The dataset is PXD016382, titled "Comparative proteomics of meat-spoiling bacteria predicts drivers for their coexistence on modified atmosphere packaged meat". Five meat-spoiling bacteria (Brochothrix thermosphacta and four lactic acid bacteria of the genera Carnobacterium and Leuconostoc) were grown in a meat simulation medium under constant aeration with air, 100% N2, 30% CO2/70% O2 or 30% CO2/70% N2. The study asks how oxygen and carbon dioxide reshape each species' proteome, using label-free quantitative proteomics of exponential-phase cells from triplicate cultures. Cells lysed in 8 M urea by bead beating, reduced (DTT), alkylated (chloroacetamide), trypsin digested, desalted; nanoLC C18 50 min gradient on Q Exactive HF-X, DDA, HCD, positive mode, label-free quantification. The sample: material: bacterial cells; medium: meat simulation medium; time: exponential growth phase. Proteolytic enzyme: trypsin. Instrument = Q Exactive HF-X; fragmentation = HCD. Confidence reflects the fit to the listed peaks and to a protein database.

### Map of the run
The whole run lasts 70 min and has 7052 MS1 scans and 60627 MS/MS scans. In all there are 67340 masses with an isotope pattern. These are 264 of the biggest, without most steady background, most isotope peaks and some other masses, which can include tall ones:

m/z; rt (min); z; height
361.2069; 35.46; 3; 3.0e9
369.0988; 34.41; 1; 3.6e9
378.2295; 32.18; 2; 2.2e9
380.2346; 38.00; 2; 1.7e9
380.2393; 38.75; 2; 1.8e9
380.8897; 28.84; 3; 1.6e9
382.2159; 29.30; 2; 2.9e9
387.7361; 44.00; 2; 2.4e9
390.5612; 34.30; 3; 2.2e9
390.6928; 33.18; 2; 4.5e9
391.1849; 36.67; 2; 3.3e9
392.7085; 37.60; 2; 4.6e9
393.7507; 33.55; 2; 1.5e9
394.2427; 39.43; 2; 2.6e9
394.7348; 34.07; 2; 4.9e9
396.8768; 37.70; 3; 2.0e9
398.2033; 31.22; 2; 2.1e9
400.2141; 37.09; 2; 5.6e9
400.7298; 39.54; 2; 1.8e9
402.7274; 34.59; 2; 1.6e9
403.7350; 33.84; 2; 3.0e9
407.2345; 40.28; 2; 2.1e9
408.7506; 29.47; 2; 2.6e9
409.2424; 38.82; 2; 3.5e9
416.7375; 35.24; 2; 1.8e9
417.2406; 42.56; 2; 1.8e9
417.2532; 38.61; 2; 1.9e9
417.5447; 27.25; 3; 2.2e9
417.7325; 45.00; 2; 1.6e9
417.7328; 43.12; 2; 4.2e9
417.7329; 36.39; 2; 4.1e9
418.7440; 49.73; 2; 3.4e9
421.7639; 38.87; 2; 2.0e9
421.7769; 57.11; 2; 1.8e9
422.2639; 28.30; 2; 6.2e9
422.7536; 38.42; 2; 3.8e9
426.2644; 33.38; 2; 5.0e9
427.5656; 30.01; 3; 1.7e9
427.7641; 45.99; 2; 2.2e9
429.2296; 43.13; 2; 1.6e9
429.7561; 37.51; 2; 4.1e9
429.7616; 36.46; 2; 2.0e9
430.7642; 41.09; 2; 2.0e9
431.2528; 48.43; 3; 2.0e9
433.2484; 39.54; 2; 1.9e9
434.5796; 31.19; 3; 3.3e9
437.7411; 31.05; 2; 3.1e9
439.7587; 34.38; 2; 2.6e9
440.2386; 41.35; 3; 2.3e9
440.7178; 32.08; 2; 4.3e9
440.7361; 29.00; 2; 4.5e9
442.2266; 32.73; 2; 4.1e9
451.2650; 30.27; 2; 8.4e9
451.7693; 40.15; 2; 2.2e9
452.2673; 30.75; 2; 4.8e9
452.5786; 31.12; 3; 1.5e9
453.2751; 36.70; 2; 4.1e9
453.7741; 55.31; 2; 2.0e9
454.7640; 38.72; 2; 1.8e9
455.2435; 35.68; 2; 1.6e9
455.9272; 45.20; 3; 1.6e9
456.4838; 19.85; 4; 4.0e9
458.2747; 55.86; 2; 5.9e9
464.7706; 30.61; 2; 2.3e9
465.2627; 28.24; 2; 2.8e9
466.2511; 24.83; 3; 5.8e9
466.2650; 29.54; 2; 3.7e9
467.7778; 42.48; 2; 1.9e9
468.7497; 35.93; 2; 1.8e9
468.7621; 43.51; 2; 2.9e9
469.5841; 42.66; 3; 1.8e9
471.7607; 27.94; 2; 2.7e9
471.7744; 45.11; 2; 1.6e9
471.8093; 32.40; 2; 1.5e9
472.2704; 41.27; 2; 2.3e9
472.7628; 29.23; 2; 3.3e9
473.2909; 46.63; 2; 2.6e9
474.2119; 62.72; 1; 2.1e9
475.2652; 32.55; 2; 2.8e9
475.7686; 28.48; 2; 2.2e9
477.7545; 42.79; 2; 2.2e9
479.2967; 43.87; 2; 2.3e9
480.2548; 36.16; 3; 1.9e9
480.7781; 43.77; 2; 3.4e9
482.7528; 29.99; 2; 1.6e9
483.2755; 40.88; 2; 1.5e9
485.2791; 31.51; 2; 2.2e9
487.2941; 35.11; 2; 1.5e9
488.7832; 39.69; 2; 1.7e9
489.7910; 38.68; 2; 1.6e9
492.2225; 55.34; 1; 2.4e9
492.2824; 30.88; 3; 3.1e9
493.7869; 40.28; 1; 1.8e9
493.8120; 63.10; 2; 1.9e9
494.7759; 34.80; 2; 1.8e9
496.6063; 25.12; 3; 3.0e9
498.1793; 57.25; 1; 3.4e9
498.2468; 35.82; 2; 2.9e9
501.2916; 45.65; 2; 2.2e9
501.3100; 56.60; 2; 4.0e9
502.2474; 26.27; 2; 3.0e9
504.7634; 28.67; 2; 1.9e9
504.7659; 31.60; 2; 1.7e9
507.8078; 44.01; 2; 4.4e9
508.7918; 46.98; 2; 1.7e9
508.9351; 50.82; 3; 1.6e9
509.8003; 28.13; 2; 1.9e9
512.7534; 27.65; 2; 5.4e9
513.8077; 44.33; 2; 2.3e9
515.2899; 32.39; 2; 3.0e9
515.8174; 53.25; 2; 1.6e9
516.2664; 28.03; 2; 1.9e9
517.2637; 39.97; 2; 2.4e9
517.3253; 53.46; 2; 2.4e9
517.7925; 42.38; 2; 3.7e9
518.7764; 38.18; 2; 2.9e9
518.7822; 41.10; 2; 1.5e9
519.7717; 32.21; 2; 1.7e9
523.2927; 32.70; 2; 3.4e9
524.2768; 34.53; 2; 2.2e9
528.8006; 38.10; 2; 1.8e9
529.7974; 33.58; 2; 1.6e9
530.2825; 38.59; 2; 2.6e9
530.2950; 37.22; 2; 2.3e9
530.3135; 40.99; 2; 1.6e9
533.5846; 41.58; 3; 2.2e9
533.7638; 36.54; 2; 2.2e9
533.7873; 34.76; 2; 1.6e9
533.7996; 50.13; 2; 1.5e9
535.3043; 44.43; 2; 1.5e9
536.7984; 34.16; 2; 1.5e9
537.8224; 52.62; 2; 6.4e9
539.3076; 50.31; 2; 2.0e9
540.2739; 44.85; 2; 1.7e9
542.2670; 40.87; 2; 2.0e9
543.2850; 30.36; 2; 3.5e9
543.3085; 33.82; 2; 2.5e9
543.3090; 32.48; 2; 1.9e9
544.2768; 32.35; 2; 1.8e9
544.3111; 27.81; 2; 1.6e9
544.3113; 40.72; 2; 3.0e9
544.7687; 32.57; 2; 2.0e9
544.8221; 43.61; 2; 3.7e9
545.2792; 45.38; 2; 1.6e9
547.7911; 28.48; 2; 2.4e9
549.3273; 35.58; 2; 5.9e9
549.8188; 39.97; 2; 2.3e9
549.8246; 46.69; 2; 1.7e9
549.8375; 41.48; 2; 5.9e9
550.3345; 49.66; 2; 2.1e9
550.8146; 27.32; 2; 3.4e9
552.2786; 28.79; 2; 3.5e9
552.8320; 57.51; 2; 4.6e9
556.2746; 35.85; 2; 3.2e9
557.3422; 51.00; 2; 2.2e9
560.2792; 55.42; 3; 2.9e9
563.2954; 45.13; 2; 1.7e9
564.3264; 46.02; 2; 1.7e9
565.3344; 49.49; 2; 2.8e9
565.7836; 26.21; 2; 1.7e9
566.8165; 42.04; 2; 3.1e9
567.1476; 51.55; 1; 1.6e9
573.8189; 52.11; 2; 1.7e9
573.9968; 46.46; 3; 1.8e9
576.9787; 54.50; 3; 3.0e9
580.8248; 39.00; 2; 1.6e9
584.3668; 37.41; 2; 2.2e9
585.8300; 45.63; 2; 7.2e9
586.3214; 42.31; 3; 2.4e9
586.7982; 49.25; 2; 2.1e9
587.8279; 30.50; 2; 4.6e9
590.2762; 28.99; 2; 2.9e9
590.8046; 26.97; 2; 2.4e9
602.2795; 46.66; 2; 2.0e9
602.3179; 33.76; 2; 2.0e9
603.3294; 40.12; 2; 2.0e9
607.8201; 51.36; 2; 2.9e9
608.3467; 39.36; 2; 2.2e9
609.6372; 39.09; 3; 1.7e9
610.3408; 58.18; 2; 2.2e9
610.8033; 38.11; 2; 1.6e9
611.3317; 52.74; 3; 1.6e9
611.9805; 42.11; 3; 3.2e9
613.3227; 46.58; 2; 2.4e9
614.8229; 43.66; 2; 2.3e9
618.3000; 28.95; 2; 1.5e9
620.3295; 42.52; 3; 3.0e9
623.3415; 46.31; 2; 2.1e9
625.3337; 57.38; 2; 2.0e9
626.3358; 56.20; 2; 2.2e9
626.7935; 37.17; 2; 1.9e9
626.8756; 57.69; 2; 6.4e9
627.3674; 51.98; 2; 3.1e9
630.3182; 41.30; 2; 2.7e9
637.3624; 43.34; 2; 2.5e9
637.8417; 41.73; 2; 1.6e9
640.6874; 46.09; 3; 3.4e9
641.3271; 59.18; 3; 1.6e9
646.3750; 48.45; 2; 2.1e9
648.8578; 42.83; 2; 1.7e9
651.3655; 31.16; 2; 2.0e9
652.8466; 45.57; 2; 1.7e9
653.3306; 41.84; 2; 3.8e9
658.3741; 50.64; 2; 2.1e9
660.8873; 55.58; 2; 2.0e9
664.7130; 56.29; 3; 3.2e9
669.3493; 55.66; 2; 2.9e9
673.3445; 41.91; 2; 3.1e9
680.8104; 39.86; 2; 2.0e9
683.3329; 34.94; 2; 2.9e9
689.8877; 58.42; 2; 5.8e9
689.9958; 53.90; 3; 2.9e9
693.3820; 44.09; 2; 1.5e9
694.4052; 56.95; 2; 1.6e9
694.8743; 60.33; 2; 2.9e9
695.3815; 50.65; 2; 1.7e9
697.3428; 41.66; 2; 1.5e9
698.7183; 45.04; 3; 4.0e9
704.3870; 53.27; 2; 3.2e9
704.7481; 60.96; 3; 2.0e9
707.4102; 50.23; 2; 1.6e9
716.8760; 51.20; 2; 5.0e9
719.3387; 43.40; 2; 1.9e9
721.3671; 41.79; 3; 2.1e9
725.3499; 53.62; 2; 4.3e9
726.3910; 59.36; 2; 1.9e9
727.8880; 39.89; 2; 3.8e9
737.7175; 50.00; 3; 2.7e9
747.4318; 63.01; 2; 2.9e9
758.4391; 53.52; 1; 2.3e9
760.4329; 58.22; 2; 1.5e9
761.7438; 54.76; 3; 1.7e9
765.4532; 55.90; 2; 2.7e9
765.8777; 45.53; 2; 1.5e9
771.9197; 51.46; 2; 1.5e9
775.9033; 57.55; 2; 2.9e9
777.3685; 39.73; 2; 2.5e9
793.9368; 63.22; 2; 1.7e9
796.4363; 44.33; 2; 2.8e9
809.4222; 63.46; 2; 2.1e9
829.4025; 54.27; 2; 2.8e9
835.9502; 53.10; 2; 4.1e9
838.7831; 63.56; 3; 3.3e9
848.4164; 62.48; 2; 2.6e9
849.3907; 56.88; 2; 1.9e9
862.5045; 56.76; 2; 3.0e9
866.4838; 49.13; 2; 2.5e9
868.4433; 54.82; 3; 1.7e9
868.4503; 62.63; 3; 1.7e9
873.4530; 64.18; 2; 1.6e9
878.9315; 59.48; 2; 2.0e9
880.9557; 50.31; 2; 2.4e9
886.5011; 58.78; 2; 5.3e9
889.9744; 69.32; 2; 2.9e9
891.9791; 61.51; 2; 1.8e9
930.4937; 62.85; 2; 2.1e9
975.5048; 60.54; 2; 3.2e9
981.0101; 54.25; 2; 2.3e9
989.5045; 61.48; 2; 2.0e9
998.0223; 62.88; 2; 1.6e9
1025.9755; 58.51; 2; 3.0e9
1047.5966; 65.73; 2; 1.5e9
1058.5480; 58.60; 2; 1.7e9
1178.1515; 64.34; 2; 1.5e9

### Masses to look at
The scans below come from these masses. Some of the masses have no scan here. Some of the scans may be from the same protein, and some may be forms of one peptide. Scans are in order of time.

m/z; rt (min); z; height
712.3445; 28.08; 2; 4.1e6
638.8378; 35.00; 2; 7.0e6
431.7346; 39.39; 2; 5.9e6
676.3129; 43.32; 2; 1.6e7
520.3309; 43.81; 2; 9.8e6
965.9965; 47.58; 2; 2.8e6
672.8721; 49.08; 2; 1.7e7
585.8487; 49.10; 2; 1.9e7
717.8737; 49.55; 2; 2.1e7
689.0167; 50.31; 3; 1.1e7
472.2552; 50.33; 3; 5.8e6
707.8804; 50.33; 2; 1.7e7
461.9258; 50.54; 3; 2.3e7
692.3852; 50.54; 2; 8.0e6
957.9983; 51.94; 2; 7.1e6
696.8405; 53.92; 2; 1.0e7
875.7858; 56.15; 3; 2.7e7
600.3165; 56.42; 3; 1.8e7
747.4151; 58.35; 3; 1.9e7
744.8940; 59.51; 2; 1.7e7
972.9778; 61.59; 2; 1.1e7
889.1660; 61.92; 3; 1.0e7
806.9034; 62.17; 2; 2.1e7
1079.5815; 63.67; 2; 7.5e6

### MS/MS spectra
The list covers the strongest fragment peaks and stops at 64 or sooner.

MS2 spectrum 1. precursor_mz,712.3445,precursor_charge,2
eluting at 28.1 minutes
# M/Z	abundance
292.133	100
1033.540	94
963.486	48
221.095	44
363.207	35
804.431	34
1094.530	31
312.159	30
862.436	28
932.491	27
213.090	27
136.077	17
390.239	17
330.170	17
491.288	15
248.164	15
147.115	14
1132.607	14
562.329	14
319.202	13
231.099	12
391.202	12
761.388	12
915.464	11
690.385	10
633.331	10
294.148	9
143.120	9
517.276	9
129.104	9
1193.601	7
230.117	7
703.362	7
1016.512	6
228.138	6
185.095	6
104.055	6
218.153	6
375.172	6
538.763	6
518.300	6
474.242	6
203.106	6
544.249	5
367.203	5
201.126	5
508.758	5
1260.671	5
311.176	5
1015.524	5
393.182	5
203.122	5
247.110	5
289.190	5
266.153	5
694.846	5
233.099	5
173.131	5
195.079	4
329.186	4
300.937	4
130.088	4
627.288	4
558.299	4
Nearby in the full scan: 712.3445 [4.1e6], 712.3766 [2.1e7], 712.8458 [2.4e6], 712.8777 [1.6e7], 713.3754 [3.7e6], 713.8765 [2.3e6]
Proposed sequence: ETVMTTQDQTAAK
Assignment confidence: strong
Marked peaks: 147.115 is y1, 218.153 is y2, 289.190 is y3, 390.239 is y4, 518.300 is y5, 633.331 is y6, 761.388 is y7, 862.436 is y8, 963.486 is y9, 1094.530 is y10, 1193.601 is y11, 231.099 is b2, 330.170 is b3, 129.104 is y1-H2O, 130.088 is y1-NH3, 201.126 is y2-NH3, 538.763 is y10-H2O(2+), 213.090 is b2-H2O, 312.159 is b3-H2O, 544.249 is b5-H2O, 203.106 is a2, 104.055 is M immonium
Further peaks fit a co-eluting peptide: YGAVTQNQATAATK, 2+, precursor 712.37. Ions: 221.095 is b2, 248.164 is y2, 292.133 is b3, 319.202 is y3, 391.202 is b4, 491.288 is y5, 562.329 is y6, 690.385 is y7, 804.431 is y8, 932.491 is y9, 1033.540 is y10, 1132.607 is y11, 1260.671 is y13

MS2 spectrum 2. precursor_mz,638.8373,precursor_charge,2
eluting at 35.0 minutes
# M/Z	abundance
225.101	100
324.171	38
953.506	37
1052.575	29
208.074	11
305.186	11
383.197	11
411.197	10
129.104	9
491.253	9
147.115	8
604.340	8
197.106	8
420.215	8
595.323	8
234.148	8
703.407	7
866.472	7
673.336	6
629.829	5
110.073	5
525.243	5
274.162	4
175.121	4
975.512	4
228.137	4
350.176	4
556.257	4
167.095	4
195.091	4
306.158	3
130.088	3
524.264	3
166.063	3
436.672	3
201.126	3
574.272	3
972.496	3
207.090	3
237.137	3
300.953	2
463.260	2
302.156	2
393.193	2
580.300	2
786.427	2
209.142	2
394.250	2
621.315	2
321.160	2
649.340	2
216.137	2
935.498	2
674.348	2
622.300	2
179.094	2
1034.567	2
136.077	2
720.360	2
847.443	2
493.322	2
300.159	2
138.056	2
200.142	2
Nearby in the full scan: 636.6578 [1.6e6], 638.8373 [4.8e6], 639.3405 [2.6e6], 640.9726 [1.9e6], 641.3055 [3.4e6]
Proposed sequence: SHVSYVLADASK
Assignment confidence: very strong
Marked peaks: 147.115 is y1, 234.148 is y2, 305.186 is y3, 420.215 is y4, 491.253 is y5, 604.340 is y6, 703.407 is y7, 866.472 is y8, 953.506 is y9, 1052.575 is y10, 595.323 is y11(2+), 225.101 is b2, 324.171 is b3, 574.272 is b5, 673.336 is b6, 786.427 is b7, 972.496 is b9, 129.104 is y1-H2O, 130.088 is y1-NH3, 216.137 is y2-H2O, 935.498 is y9-H2O, 1034.567 is y10-H2O, 207.090 is b2-H2O, 306.158 is b3-H2O, 393.193 is b4-H2O, 556.257 is b5-H2O, 197.106 is a2, 629.829 is prec-H2O(2+), 209.142 is internal-HV-CO, 237.137 is internal-HV, 300.159 is internal-LAD, 350.176 is internal-VSY, 463.260 is internal-SYVL, 110.073 is H immonium, 136.077 is Y immonium

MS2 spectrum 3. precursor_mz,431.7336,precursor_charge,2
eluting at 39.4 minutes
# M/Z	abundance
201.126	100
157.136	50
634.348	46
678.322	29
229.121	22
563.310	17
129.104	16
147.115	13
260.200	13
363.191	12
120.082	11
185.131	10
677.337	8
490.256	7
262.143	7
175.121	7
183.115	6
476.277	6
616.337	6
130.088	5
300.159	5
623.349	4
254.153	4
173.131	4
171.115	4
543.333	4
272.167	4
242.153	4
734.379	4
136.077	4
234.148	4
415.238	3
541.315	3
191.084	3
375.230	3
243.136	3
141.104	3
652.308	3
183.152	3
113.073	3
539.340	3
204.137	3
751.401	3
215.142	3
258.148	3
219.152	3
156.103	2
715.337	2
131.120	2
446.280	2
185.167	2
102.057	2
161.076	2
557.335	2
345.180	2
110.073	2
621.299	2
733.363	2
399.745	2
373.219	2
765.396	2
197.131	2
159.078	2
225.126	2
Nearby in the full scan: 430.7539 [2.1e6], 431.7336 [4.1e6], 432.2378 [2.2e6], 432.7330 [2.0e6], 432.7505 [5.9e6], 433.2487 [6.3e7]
Proposed sequence: DLASLTDK
Assignment confidence: very strong
Marked peaks: 147.115 is y1, 262.143 is y2, 363.191 is y3, 476.277 is y4, 563.310 is y5, 634.348 is y6, 229.121 is b2, 300.159 is b3, 129.104 is y1-H2O, 130.088 is y1-NH3, 345.180 is y3-H2O, 616.337 is y6-H2O, 201.126 is a2, 272.167 is a3, 157.136 is internal-LA-CO, 159.078 is internal-AS, 185.131 is internal-LA, 197.131 is internal-LT-H2O, 215.142 is internal-LT

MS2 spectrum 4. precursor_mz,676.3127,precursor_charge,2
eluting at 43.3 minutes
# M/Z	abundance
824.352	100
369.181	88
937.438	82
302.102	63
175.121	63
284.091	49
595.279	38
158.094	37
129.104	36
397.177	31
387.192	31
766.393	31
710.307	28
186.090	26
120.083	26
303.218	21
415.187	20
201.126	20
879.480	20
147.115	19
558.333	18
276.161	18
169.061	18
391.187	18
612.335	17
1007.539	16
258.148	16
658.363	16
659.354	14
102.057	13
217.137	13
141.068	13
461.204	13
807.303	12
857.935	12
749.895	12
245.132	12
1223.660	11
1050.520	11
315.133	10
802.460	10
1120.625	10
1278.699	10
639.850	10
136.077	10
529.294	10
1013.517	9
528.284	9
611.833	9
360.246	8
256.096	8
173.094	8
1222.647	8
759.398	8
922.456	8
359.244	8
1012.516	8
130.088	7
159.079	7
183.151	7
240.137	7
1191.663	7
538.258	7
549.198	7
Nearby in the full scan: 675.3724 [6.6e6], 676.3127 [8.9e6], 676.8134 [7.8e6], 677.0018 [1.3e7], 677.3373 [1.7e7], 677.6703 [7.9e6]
Proposed sequence: EGDIINDGFDEK
Assignment confidence: very strong
Marked peaks: 147.115 is y1, 276.161 is y2, 391.187 is y3, 538.258 is y4, 595.279 is y5, 710.307 is y6, 824.352 is y7, 937.438 is y8, 1050.520 is y9, 302.102 is b3, 415.187 is b4, 129.104 is y1-H2O, 130.088 is y1-NH3, 258.148 is y2-H2O, 169.061 is b2-H2O, 284.091 is b3-H2O, 397.177 is b4-H2O, 102.057 is a1, 159.079 is a2, 387.192 is a4, 120.083 is F immonium
Further peaks fit a co-eluting peptide: NAETDGYSALQLGYQDKR, 3+, precursor 677.00. Ions: 175.121 is y1, 186.090 is b2, 303.218 is y2, 315.133 is b3, 766.393 is y6, 879.480 is y7, 1007.539 is y8, 1120.625 is y9, 1191.663 is y10, 1278.699 is y11

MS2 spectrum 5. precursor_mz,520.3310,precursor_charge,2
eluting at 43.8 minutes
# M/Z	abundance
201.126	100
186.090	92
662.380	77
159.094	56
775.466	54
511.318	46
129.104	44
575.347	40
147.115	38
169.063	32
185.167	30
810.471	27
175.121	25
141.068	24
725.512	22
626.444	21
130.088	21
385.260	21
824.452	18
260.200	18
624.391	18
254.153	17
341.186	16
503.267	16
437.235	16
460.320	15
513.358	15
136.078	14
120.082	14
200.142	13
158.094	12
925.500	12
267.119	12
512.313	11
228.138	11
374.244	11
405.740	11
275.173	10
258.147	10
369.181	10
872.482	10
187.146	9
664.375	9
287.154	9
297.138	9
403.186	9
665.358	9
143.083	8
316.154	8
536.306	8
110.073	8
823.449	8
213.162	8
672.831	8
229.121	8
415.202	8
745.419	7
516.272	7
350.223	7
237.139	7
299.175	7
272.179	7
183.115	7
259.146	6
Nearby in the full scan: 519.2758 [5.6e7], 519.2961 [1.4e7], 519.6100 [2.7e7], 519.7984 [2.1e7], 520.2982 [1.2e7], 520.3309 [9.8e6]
Proposed sequence: QWVLKPLR
Assignment confidence: very strong
Marked peaks: 175.121 is y1, 385.260 is y3, 513.358 is y4, 626.444 is y5, 725.512 is y6, 158.094 is y1-NH3, 297.138 is b2-H2O, 287.154 is a2, 159.094 is W immonium

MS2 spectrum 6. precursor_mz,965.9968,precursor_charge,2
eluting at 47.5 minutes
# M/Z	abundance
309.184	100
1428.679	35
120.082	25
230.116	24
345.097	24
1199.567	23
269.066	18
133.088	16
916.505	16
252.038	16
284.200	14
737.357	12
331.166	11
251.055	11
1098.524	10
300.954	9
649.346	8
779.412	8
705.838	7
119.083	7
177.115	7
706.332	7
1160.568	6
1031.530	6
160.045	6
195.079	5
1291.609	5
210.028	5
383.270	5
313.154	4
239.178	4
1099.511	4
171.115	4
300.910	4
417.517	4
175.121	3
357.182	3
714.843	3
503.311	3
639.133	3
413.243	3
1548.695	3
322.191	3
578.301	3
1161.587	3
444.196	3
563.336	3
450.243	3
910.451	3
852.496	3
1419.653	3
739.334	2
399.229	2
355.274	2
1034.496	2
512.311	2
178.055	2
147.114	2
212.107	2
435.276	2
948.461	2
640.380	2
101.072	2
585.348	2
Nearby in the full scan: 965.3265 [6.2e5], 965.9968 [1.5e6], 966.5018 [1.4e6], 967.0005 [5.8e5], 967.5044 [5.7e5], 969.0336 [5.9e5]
Proposed sequence: VAIVEQMEDPAVAQGM[Oxidation]VK
Assignment confidence: strong
Marked peaks: 147.114 is y1, 450.243 is y4, 578.301 is y5, 649.346 is y6, 916.505 is y9, 1031.530 is y10, 1160.568 is y11, 1291.609 is y12, 1419.653 is y13, 1548.695 is y14, 171.115 is b2, 284.200 is b3, 383.270 is b4, 512.311 is b5, 640.380 is b6, 355.274 is a4, 101.072 is Q immonium

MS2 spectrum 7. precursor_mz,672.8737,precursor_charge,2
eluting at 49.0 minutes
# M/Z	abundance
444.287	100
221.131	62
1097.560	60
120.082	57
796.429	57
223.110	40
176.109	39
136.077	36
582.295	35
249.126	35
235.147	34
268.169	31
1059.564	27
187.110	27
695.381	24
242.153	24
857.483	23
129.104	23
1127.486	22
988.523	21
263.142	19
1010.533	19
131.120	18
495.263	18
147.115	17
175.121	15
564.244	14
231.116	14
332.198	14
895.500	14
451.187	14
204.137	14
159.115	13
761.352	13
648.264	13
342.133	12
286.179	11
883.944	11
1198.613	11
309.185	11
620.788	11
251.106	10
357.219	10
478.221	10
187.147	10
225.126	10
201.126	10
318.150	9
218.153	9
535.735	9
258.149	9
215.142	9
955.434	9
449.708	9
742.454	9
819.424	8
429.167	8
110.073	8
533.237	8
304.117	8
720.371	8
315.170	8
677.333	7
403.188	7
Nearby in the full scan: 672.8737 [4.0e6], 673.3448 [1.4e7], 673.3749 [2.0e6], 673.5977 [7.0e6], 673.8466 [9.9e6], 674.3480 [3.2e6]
Proposed sequence: VSVAMDNAIPSIK
Assignment confidence: very strong
Marked peaks: 147.115 is y1, 444.287 is y4, 742.454 is y7, 857.483 is y8, 988.523 is y9, 1059.564 is y10, 187.110 is b2, 286.179 is b3, 357.219 is b4, 129.104 is y1-H2O, 268.169 is b3-H2O, 159.115 is a2, 258.149 is internal-SVA
Further peaks fit a co-eluting peptide: FTSDVTLSYQGK, 2+, precursor 673.34. Ions: 204.137 is y2, 249.126 is b2, 332.198 is y3, 451.187 is b4, 495.263 is y4, 582.295 is y5, 695.381 is y6, 796.429 is y7, 895.500 is y8, 1010.533 is y9, 1097.560 is y10, 1198.613 is y11

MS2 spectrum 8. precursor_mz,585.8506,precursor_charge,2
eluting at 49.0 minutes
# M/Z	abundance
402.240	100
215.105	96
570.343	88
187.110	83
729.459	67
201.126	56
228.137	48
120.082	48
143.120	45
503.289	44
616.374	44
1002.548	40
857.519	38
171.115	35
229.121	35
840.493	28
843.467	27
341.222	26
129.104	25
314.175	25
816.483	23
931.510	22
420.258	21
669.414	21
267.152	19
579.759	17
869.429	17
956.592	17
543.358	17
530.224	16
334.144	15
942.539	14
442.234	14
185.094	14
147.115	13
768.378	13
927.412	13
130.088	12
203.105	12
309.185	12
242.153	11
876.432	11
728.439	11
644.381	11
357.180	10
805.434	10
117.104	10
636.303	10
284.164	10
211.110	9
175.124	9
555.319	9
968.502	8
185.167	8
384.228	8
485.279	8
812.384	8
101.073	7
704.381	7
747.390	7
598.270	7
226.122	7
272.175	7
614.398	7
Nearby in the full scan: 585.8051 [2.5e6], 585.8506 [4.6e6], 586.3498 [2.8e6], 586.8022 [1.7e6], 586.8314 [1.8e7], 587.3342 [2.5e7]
Proposed sequence: DVVQLITPGTK
Assignment confidence: very strong
Marked peaks: 147.115 is y1, 402.240 is y4, 503.289 is y5, 616.374 is y6, 729.459 is y7, 857.519 is y8, 956.592 is y9, 215.105 is b2, 314.175 is b3, 442.234 is b4, 555.319 is b5, 129.104 is y1-H2O, 130.088 is y1-NH3, 384.228 is y4-H2O, 485.279 is y5-H2O, 840.493 is y8-NH3, 420.258 is y8-H2O(2+), 187.110 is a2, 228.137 is internal-VQ, 341.222 is internal-VQL, 101.073 is Q immonium
Further peaks fit a co-eluting peptide: AVADFVPLNAR, 2+, precursor 586.83. Ions: 171.115 is b2, 242.153 is b3, 357.180 is b4, 570.343 is y5, 669.414 is y6, 816.483 is y7, 931.510 is y8, 1002.548 is y9

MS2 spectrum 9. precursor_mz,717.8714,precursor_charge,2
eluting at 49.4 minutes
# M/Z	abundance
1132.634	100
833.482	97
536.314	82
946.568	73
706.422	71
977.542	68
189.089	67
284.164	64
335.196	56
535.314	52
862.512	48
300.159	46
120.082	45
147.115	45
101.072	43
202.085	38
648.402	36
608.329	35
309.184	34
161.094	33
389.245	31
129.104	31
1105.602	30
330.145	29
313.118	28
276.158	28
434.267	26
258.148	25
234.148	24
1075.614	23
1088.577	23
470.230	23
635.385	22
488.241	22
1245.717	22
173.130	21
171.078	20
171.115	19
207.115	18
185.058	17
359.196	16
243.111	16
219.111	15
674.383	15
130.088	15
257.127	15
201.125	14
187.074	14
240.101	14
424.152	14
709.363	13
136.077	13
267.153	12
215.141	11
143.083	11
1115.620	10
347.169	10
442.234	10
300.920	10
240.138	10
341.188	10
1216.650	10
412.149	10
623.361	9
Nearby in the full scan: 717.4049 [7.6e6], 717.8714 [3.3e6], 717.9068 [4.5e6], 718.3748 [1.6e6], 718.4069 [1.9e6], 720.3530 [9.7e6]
Proposed sequence: SNQQDGVAVFLEK
Assignment confidence: very strong
Marked peaks: 147.115 is y1, 276.158 is y2, 389.245 is y3, 536.314 is y4, 635.385 is y5, 706.422 is y6, 862.512 is y8, 977.542 is y9, 1105.602 is y10, 202.085 is b2, 330.145 is b3, 129.104 is y1-H2O, 130.088 is y1-NH3, 258.148 is y2-H2O, 1088.577 is y10-NH3, 608.329 is y11-H2O(2+), 185.058 is b2-NH3, 313.118 is b3-NH3, 709.363 is prec-NH3(2+), 101.072 is Q immonium, 120.082 is F immonium

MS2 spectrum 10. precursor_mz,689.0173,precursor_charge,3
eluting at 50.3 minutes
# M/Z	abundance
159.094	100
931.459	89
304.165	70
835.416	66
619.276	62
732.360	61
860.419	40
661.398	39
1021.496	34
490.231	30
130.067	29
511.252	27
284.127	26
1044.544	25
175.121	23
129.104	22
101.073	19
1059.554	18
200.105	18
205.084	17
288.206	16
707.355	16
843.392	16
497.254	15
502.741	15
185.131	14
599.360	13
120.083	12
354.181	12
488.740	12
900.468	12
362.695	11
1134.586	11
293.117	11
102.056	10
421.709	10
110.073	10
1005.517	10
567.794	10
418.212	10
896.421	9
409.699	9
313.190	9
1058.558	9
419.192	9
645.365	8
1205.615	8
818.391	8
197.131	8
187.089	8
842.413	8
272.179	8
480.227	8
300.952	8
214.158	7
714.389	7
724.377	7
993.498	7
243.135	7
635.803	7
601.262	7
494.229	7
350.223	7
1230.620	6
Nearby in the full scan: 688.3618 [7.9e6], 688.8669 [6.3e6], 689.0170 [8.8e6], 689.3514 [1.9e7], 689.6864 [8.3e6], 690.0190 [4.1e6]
Proposed sequence: VLHDNQQWLAQLEADER
Assignment confidence: very strong
Marked peaks: 175.121 is y1, 304.165 is y2, 419.192 is y3, 490.231 is y4, 619.276 is y5, 732.360 is y6, 860.419 is y7, 931.459 is y8, 1044.544 is y9, 1230.620 is y10, 350.223 is b3, 707.355 is b6, 354.181 is b6(2+), 835.416 is b7, 418.212 is b7(2+), 1021.496 is b8, 511.252 is b8(2+), 1134.586 is b9, 567.794 is b9(2+), 1205.615 is b10, 601.262 is y5-H2O, 842.413 is y7-H2O, 843.392 is y7-NH3, 421.709 is y7-H2O(2+), 818.391 is b7-NH3, 409.699 is b7-NH3(2+), 502.741 is b8-NH3(2+), 993.498 is a8, 185.131 is internal-LA, 200.105 is internal-AQ, 243.135 is internal-LE, 313.190 is internal-LAQ, 480.227 is internal-LHDN, 101.073 is Q immonium, 102.056 is E immonium, 110.073 is H immonium, 159.094 is W immonium

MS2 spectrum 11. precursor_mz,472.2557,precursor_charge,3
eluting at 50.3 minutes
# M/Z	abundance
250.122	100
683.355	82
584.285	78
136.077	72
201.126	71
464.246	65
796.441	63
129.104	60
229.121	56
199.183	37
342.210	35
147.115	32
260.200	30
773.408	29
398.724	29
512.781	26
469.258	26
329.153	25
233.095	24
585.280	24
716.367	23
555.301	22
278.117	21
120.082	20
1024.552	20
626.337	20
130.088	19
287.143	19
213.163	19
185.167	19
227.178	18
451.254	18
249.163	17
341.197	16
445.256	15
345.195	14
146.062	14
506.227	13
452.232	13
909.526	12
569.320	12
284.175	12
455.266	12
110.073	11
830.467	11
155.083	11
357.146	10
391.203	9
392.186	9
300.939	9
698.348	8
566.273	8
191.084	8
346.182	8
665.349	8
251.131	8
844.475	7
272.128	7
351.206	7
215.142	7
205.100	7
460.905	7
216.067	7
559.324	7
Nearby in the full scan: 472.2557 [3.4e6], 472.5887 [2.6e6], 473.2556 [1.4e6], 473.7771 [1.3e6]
Proposed sequence: NYIDILVDQGHK
Assignment confidence: very strong
Marked peaks: 147.115 is y1, 284.175 is y2, 341.197 is y3, 469.258 is y4, 584.285 is y5, 683.355 is y6, 796.441 is y7, 398.724 is y7(2+), 909.526 is y8, 455.266 is y8(2+), 1024.552 is y9, 512.781 is y9(2+), 569.320 is y10(2+), 278.117 is b2, 391.203 is b3, 506.227 is b4, 129.104 is y1-H2O, 130.088 is y1-NH3, 452.232 is y4-NH3, 566.273 is y5-H2O, 665.349 is y6-H2O, 250.122 is a2, 185.167 is internal-LV-CO, 199.183 is internal-IL-CO, 201.126 is internal-ID-CO, 213.163 is internal-LV, 227.178 is internal-IL, 229.121 is internal-ID, 392.186 is internal-YID, 110.073 is H immonium, 136.077 is Y immonium

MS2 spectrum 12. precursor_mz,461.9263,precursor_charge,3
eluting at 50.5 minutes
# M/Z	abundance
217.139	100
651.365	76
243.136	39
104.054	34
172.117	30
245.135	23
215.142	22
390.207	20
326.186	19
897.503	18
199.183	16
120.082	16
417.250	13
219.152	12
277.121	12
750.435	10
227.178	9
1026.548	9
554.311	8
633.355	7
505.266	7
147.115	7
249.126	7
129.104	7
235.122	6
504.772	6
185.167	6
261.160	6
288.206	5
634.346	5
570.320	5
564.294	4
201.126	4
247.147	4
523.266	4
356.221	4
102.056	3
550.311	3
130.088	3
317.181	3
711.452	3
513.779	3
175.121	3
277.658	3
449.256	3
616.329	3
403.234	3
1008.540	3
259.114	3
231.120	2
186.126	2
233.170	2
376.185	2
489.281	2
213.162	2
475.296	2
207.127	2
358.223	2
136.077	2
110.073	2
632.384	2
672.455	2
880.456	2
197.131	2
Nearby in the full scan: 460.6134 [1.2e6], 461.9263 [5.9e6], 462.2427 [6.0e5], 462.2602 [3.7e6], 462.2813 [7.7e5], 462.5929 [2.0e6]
Proposed sequence: MLLEFVPHGVNK
Assignment confidence: very strong
Marked peaks: 147.115 is y1, 261.160 is y2, 417.250 is y4, 554.311 is y5, 277.658 is y5(2+), 651.365 is y6, 326.186 is y6(2+), 750.435 is y7, 897.503 is y8, 449.256 is y8(2+), 1026.548 is y9, 513.779 is y9(2+), 570.320 is y10(2+), 245.135 is b2, 358.223 is b3, 129.104 is y1-H2O, 130.088 is y1-NH3, 1008.540 is y9-H2O, 504.772 is y9-H2O(2+), 505.266 is y9-NH3(2+), 616.329 is b5-H2O, 217.139 is a2, 197.131 is internal-VP, 199.183 is internal-LL-CO, 207.127 is internal-PH-CO, 215.142 is internal-LE-CO, 219.152 is internal-FV-CO, 227.178 is internal-LL, 235.122 is internal-PH, 243.136 is internal-LE, 247.147 is internal-FV, 249.126 is internal-EF-CO, 277.121 is internal-EF, 356.221 is internal-LLE, 390.207 is internal-LEF, 102.056 is E immonium, 104.054 is M immonium, 110.073 is H immonium, 120.082 is F immonium

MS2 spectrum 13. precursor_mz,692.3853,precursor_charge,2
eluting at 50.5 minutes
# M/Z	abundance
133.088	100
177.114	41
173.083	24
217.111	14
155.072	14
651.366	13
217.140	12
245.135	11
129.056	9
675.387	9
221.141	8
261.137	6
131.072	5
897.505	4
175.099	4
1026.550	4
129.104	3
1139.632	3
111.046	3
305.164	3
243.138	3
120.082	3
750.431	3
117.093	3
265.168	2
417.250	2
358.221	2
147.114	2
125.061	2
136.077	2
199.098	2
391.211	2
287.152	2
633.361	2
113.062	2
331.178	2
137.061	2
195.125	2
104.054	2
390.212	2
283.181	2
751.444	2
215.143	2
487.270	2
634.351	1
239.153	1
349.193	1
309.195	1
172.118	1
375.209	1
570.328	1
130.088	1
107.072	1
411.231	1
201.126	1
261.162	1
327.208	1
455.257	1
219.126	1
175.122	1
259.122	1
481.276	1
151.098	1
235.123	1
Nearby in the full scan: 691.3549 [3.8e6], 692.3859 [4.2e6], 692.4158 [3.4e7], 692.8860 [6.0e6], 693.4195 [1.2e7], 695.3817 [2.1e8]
Same neutral mass as scan 12, in a different charge state and at about the same time. Shared peaks include that scan's b3, y1, y2, y4, y6, y7, y8 and y9.
Proposed sequence: MLLEFVPHGVNK
Assignment confidence: very strong
Marked peaks: 147.114 is y1, 261.162 is y2, 417.250 is y4, 651.366 is y6, 750.431 is y7, 897.505 is y8, 1026.550 is y9, 1139.632 is y10, 245.135 is b2, 358.221 is b3, 487.270 is b4, 129.104 is y1-H2O, 130.088 is y1-NH3, 217.140 is a2, 104.054 is M immonium, 120.082 is F immonium

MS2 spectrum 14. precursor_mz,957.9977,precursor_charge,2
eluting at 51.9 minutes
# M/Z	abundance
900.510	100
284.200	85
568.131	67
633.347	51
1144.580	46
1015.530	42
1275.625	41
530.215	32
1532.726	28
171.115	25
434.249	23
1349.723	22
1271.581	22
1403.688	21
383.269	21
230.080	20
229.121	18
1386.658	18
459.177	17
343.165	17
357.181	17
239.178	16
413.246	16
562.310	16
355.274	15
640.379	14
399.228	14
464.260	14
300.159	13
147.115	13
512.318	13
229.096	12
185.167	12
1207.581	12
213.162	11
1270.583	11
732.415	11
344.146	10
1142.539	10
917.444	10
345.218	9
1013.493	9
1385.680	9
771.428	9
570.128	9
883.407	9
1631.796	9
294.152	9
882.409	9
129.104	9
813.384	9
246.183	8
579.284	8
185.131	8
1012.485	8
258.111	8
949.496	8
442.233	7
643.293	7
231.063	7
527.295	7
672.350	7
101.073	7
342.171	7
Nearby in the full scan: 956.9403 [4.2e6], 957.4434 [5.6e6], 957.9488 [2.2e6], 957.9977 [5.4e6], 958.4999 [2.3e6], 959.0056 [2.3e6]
Compared with scan 6, this peptide measures about 16.00 Da lighter. The peaks in common include scan 6's b2, b3, b4, b5, b6 and y1. Moved by the same mass: scan 6's y4 to 434.249, y5 to 562.310, y6 to 633.347, y9 to 900.510, y10 to 1015.530.
Proposed sequence: VAIVEQMEDPAVAQGMVK
Assignment confidence: very strong
Marked peaks: 147.115 is y1, 246.183 is y2, 434.249 is y4, 562.310 is y5, 633.347 is y6, 732.415 is y7, 900.510 is y9, 1015.530 is y10, 1144.580 is y11, 1275.625 is y12, 1403.688 is y13, 1532.726 is y14, 1631.796 is y15, 171.115 is b2, 284.200 is b3, 383.269 is b4, 512.318 is b5, 640.379 is b6, 129.104 is y1-H2O, 1385.680 is y13-H2O, 1386.658 is y13-NH3, 355.274 is a4, 185.131 is internal-AI, 185.167 is internal-IV-CO, 213.162 is internal-IV, 229.121 is internal-VE, 258.111 is internal-EQ, 357.181 is internal-VEQ, 413.246 is internal-AIVE, 101.073 is Q immonium

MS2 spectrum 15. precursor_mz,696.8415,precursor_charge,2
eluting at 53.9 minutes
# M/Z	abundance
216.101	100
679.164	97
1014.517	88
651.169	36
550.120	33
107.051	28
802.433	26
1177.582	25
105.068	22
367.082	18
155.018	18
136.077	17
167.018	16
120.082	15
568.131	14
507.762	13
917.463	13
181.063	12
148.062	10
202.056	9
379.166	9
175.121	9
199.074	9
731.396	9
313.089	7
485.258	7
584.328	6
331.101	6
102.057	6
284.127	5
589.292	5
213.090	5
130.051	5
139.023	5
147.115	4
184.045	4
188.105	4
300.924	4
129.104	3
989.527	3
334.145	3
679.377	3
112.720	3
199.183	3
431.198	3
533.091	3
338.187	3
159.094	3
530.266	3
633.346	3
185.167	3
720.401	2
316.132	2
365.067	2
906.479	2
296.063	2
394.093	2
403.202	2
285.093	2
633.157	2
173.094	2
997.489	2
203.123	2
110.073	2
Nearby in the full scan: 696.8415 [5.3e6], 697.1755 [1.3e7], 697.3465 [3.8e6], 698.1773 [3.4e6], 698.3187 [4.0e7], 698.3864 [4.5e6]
Proposed sequence: SQYPDAFVFYR
Assignment confidence: very strong
Marked peaks: 175.121 is y1, 338.187 is y2, 485.258 is y3, 584.328 is y4, 731.396 is y5, 802.433 is y6, 917.463 is y7, 1014.517 is y8, 507.762 is y8(2+), 1177.582 is y9, 589.292 is y9(2+), 216.101 is b2, 379.166 is b3, 997.489 is y8-NH3, 199.074 is b2-NH3, 188.105 is a2, 213.090 is internal-PD, 284.127 is internal-PDA, 334.145 is internal-DAF, 431.198 is internal-PDAF, 530.266 is internal-PDAFV, 120.082 is F immonium, 136.077 is Y immonium

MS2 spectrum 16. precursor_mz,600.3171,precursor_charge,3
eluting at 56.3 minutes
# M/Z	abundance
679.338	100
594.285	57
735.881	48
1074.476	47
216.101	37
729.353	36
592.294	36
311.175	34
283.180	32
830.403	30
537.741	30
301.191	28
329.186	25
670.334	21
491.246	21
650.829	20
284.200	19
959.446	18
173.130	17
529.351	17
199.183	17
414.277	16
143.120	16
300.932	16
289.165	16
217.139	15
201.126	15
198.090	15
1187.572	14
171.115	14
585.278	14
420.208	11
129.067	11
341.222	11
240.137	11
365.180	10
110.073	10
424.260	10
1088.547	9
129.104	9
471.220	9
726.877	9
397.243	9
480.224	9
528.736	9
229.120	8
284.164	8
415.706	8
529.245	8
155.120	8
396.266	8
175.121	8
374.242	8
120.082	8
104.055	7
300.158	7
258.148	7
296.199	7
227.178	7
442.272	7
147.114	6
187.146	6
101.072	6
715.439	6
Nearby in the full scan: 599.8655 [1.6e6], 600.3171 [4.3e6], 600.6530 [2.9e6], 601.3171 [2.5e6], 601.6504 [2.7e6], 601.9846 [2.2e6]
Proposed sequence: AGSLLGLIDETHTAMGGR
Assignment confidence: very strong
Marked peaks: 175.121 is y1, 289.165 is y3, 420.208 is y4, 491.246 is y5, 592.294 is y6, 729.353 is y7, 365.180 is y7(2+), 830.403 is y8, 415.706 is y8(2+), 959.446 is y9, 480.224 is y9(2+), 1074.476 is y10, 537.741 is y10(2+), 1187.572 is y11, 594.285 is y11(2+), 650.829 is y12(2+), 679.338 is y13(2+), 735.881 is y14(2+), 129.067 is b2, 216.101 is b3, 329.186 is b4, 442.272 is b5, 471.220 is y9-H2O(2+), 528.736 is y10-H2O(2+), 585.278 is y11-H2O(2+), 670.334 is y13-H2O(2+), 726.877 is y14-H2O(2+), 198.090 is b3-H2O, 311.175 is b4-H2O, 424.260 is b5-H2O, 101.072 is a2, 301.191 is a4, 414.277 is a5, 143.120 is internal-LG-CO, 171.115 is internal-LG, 173.130 is internal-SL-CO, 199.183 is internal-LL-CO, 201.126 is internal-SL, 227.178 is internal-LL, 229.120 is internal-ID, 240.137 is internal-GSL-H2O, 258.148 is internal-GSL, 284.200 is internal-LLG, 104.055 is M immonium, 110.073 is H immonium

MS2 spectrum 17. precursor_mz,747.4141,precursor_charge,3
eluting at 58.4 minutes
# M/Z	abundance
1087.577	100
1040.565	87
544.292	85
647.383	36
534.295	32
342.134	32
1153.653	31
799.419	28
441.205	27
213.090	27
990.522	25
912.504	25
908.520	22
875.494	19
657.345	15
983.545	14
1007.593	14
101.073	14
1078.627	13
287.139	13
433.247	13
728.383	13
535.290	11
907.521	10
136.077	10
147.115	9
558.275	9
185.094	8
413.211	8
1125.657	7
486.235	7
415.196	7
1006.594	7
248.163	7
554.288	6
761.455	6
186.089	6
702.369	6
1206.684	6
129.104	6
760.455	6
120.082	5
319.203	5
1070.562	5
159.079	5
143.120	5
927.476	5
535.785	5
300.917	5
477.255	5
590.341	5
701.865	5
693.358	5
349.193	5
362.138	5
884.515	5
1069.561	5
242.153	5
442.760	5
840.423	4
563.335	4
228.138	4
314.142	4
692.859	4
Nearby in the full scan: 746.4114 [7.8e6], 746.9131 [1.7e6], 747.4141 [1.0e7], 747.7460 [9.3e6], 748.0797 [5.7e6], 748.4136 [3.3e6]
Proposed sequence: SYGIHVAALAGLPDEVITNATK
Assignment confidence: very strong
Marked peaks: 147.115 is y1, 248.163 is y2, 319.203 is y3, 433.247 is y4, 534.295 is y5, 647.383 is y6, 875.494 is y8, 990.522 is y9, 1087.577 is y10, 544.292 is y10(2+), 558.275 is b5, 657.345 is b6, 728.383 is b7, 799.419 is b8, 912.504 is b9, 983.545 is b10, 1040.565 is b11, 1153.653 is b12, 129.104 is y1-H2O, 1069.561 is y10-H2O, 535.290 is y10-H2O(2+), 884.515 is a9, 1125.657 is a12, 185.094 is internal-PD-CO, 186.089 is internal-NA, 213.090 is internal-PD, 242.153 is internal-VAA, 342.134 is internal-PDE, 441.205 is internal-PDEV, 554.288 is internal-PDEVI, 136.077 is Y immonium, 1070.562 is y10-H2O isotope
Further peaks fit a co-eluting peptide: TGQQAVFAVLQMAK, 2+, precursor 746.41. Ions: 159.079 is b2, 287.139 is b3, 349.193 is y3, 415.196 is b4, 477.255 is y4, 486.235 is b5, 590.341 is y5, 907.521 is y8, 1006.594 is y9

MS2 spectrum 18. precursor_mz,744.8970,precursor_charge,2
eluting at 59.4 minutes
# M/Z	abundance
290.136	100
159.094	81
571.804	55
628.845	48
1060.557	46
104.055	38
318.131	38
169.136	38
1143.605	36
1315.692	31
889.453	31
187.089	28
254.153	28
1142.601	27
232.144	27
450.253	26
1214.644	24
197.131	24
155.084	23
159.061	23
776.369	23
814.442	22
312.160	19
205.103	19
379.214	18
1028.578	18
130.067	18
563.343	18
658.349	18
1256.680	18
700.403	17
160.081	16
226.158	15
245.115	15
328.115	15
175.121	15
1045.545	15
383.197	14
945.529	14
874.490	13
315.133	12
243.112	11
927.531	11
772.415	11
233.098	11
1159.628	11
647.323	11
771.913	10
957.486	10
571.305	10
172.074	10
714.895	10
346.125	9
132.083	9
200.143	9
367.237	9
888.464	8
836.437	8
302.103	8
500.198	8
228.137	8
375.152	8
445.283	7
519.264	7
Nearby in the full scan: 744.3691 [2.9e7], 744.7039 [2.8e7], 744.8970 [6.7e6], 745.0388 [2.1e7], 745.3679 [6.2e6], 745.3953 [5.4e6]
Proposed sequence: MTPVDAMNALNALK
Assignment confidence: strong
Marked peaks: 445.283 is y4, 874.490 is y8, 945.529 is y9, 1060.557 is y10, 1159.628 is y11, 1256.680 is y12, 628.845 is y12(2+), 233.098 is b2, 1142.601 is y11-NH3, 571.804 is y11-NH3(2+), 205.103 is a2, 312.160 is internal-PVD, 383.197 is internal-PVDA, 104.055 is M immonium
Further peaks fit a co-eluting peptide: MWGNAENLTADTLNHLAGFR, 3+, precursor 744.37. Ions: 175.121 is y1, 318.131 is b2, 375.152 is b3, 379.214 is y3, 450.253 is y4, 814.442 is y7, 927.531 is y8, 1028.578 is y9, 1143.605 is y10, 1214.644 is y11, 1315.692 is y12

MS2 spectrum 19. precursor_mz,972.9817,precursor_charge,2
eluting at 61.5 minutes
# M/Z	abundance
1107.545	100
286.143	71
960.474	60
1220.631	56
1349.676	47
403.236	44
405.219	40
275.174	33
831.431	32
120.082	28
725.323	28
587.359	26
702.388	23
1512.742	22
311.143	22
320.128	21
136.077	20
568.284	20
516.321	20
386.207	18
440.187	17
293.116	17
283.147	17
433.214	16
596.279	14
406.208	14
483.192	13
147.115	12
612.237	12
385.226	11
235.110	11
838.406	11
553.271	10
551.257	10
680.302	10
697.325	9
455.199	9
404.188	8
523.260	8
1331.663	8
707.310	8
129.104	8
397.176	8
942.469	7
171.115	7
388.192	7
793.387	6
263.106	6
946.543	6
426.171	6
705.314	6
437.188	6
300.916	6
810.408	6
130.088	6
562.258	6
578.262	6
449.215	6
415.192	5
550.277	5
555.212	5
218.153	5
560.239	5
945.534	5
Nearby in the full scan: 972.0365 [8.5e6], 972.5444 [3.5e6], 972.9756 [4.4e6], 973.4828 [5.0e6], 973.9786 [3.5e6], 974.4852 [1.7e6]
Proposed sequence: LGDFYELFEEDAIQGAK
Assignment confidence: very strong
Marked peaks: 147.115 is y1, 218.153 is y2, 275.174 is y3, 403.236 is y4, 516.321 is y5, 587.359 is y6, 702.388 is y7, 831.431 is y8, 960.474 is y9, 1107.545 is y10, 1220.631 is y11, 1349.676 is y12, 1512.742 is y13, 171.115 is b2, 286.143 is b3, 433.214 is b4, 596.279 is b5, 725.323 is b6, 838.406 is b7, 129.104 is y1-H2O, 130.088 is y1-NH3, 385.226 is y4-H2O, 386.207 is y4-NH3, 942.469 is y9-H2O, 1331.663 is y12-H2O, 707.310 is b6-H2O, 405.219 is a4, 568.284 is a5, 697.325 is a6, 810.408 is a7, 235.110 is internal-DF-CO, 263.106 is internal-DF, 283.147 is internal-FY-CO, 293.116 is internal-YE, 311.143 is internal-FY, 320.128 is internal-GDF, 426.171 is internal-DFY, 440.187 is internal-FYE, 483.192 is internal-GDFY, 553.271 is internal-FYEL, 555.212 is internal-DFYE, 120.082 is F immonium, 136.077 is Y immonium

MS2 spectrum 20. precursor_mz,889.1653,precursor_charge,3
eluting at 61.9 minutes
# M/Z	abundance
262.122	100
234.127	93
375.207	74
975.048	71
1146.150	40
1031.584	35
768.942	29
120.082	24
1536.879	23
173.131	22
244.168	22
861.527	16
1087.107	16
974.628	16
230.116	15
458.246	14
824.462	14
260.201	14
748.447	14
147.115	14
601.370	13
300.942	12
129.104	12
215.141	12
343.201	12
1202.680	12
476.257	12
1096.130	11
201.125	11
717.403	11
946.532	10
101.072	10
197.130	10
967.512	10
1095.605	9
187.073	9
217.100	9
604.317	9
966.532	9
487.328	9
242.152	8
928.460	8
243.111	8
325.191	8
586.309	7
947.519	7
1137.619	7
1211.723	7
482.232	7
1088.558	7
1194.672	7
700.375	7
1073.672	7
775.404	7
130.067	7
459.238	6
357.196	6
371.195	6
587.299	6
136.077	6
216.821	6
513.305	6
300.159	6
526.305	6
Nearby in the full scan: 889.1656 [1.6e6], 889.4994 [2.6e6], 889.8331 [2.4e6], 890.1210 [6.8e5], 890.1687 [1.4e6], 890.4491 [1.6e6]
Proposed sequence: NFITQLGLNQPNDHVILFNGGLIK
Assignment confidence: very strong
Marked peaks: 147.115 is y1, 260.201 is y2, 487.328 is y5, 244.168 is y5(2+), 601.370 is y6, 748.447 is y7, 861.527 is y8, 974.628 is y9, 1073.672 is y10, 1536.879 is y14, 768.942 is y14(2+), 946.532 is y17(2+), 975.048 is y18(2+), 1031.584 is y19(2+), 1095.605 is y20(2+), 1146.150 is y21(2+), 1202.680 is y22(2+), 262.122 is b2, 375.207 is b3, 476.257 is b4, 604.317 is b5, 717.403 is b6, 129.104 is y1-H2O, 824.462 is y15-NH3(2+), 966.532 is y18-NH3(2+), 1087.107 is y20-NH3(2+), 1137.619 is y21-NH3(2+), 357.196 is b3-H2O, 458.246 is b4-H2O, 459.238 is b4-NH3, 586.309 is b5-H2O, 587.299 is b5-NH3, 700.375 is b6-NH3, 234.127 is a2, 197.130 is internal-IT-H2O, 215.141 is internal-IT, 230.116 is internal-TQ, 242.152 is internal-QL, 243.111 is internal-NQ, 325.191 is internal-ITQ-H2O, 343.201 is internal-ITQ, 101.072 is Q immonium, 120.082 is F immonium

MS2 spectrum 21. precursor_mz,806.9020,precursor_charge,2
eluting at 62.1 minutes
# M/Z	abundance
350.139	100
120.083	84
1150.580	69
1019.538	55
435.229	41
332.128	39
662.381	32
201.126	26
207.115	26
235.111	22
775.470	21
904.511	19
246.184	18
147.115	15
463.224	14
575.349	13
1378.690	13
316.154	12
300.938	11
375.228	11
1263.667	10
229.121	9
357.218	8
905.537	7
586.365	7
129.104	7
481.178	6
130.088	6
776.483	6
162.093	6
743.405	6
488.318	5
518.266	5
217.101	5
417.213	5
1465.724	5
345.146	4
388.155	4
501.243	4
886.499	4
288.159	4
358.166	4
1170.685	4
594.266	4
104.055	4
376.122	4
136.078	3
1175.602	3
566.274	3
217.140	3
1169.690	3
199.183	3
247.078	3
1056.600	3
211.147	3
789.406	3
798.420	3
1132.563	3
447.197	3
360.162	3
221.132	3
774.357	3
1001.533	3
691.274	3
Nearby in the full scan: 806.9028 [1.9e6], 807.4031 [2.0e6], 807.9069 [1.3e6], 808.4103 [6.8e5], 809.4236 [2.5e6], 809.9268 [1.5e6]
Proposed sequence: FSDIMDELSSLEVK
Assignment confidence: very strong
Marked peaks: 147.115 is y1, 246.184 is y2, 375.228 is y3, 488.318 is y4, 575.349 is y5, 662.381 is y6, 775.470 is y7, 904.511 is y8, 1019.538 is y9, 1150.580 is y10, 1263.667 is y11, 1378.690 is y12, 1465.724 is y13, 235.111 is b2, 350.139 is b3, 463.224 is b4, 594.266 is b5, 129.104 is y1-H2O, 130.088 is y1-NH3, 357.218 is y3-H2O, 886.499 is y8-H2O, 1001.533 is y9-H2O, 1132.563 is y10-H2O, 217.101 is b2-H2O, 332.128 is b3-H2O, 207.115 is a2, 435.229 is a4, 566.274 is a5, 201.126 is internal-LS, 229.121 is internal-DI, 247.078 is internal-MD, 288.159 is internal-LSS, 316.154 is internal-SDI, 358.166 is internal-DEL, 360.162 is internal-DIM, 376.122 is internal-MDE, 447.197 is internal-SDIM, 104.055 is M immonium, 120.083 is F immonium

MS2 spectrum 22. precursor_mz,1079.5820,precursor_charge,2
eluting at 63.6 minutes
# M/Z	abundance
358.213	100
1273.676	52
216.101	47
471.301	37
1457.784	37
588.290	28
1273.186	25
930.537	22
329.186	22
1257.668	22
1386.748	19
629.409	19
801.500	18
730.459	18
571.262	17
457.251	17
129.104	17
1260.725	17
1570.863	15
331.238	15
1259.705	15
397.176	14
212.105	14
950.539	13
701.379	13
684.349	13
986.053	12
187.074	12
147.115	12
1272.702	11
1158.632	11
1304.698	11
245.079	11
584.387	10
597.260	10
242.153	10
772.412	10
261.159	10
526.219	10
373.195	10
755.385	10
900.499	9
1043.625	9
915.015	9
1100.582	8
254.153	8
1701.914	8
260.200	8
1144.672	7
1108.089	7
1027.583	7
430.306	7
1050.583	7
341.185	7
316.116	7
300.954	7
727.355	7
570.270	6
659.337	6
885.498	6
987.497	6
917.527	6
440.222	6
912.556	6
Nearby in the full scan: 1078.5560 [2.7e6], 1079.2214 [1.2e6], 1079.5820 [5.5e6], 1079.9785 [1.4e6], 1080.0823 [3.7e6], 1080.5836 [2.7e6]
Proposed sequence: TNIQMIALDMDNTLLLPNK
Assignment confidence: very strong
Marked peaks: 147.115 is y1, 261.159 is y2, 358.213 is y3, 471.301 is y4, 584.387 is y5, 912.556 is y8, 1027.583 is y9, 1158.632 is y10, 1386.748 is y12, 1457.784 is y13, 1570.863 is y14, 1701.914 is y15, 216.101 is b2, 329.186 is b3, 457.251 is b4, 588.290 is b5, 701.379 is b6, 772.412 is b7, 885.498 is b8, 129.104 is y1-H2O, 341.185 is y3-NH3, 440.222 is b4-NH3, 571.262 is b5-NH3, 684.349 is b6-NH3, 755.385 is b7-NH3, 212.105 is internal-PN, 242.153 is internal-IQ, 373.195 is internal-IQM

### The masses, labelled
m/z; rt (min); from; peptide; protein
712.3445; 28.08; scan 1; ETVMTTQDQTAAK; mutS
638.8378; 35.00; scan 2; SHVSYVLADASK; DeoR/GlpR transcriptional regulator (A0AB35FYE7)
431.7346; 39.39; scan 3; DLASLTDK; DeoR/GlpR transcriptional regulator (A0AB35FYE7)
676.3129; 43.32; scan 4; EGDIINDGFDEK; mutS
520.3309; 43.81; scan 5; QWVLKPLR; mutS
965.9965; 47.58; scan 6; VAIVEQMEDPAVAQGM[Oxidation]VK; mutS
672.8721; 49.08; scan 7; VSVAMDNAIPSIK; HAD family phosphatase (A0AB35FWC4)
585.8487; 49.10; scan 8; DVVQLITPGTK; mutS
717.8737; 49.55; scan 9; SNQQDGVAVFLEK; HAD family phosphatase (A0AB35FWC4)
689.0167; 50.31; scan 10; VLHDNQQWLAQLEADER; mutS
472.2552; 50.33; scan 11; NYIDILVDQGHK; mutS
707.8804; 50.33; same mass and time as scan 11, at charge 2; NYIDILVDQGHK; mutS
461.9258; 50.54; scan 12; MLLEFVPHGVNK; HAD family phosphatase (A0AB35FWC4)
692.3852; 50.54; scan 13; MLLEFVPHGVNK; HAD family phosphatase (A0AB35FWC4)
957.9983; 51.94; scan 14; VAIVEQMEDPAVAQGMVK; mutS
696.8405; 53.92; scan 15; SQYPDAFVFYR; mutS
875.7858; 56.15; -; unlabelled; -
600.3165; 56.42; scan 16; AGSLLGLIDETHTAMGGR; mutS
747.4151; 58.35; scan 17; SYGIHVAALAGLPDEVITNATK; mutS
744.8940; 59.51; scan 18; MTPVDAMNALNALK; mutS
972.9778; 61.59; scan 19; LGDFYELFEEDAIQGAK; mutS
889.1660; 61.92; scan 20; NFITQLGLNQPNDHVILFNGGLIK; HAD family phosphatase (A0AB35FWC4)
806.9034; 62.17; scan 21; FSDIMDELSSLEVK; mutS
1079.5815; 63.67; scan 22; TNIQMIALDMDNTLLLPNK; HAD family phosphatase (A0AB35FWC4)

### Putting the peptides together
- Scans 1, 4, 5, 6, 8, 10, 11, 14, 15, 16, 17, 18, 19 and 21: 13 peptides of DNA mismatch repair protein MutS (mutS, A0ABS7V3E0). These scans cover residues 18-45, 74-103, 105-115, 159-172, 279-296, 300-307, 414-425, 432-448, 766-787, 796-808 and 847-860 of its 864 residues.
- Scans 2 and 3: 2 peptides of DeoR/GlpR transcriptional regulator (KII88_03445, A0AB35FYE7). These scans cover residues 39-46 and 200-211 of its 250 residues.
- Scans 7, 9, 12, 13, 20 and 22: 5 peptides of HAD family phosphatase (KII88_00405, A0AB35FWC4). These scans cover residues 2-20, 53-76, 188-199, 235-247 and 256-268 of its 271 residues.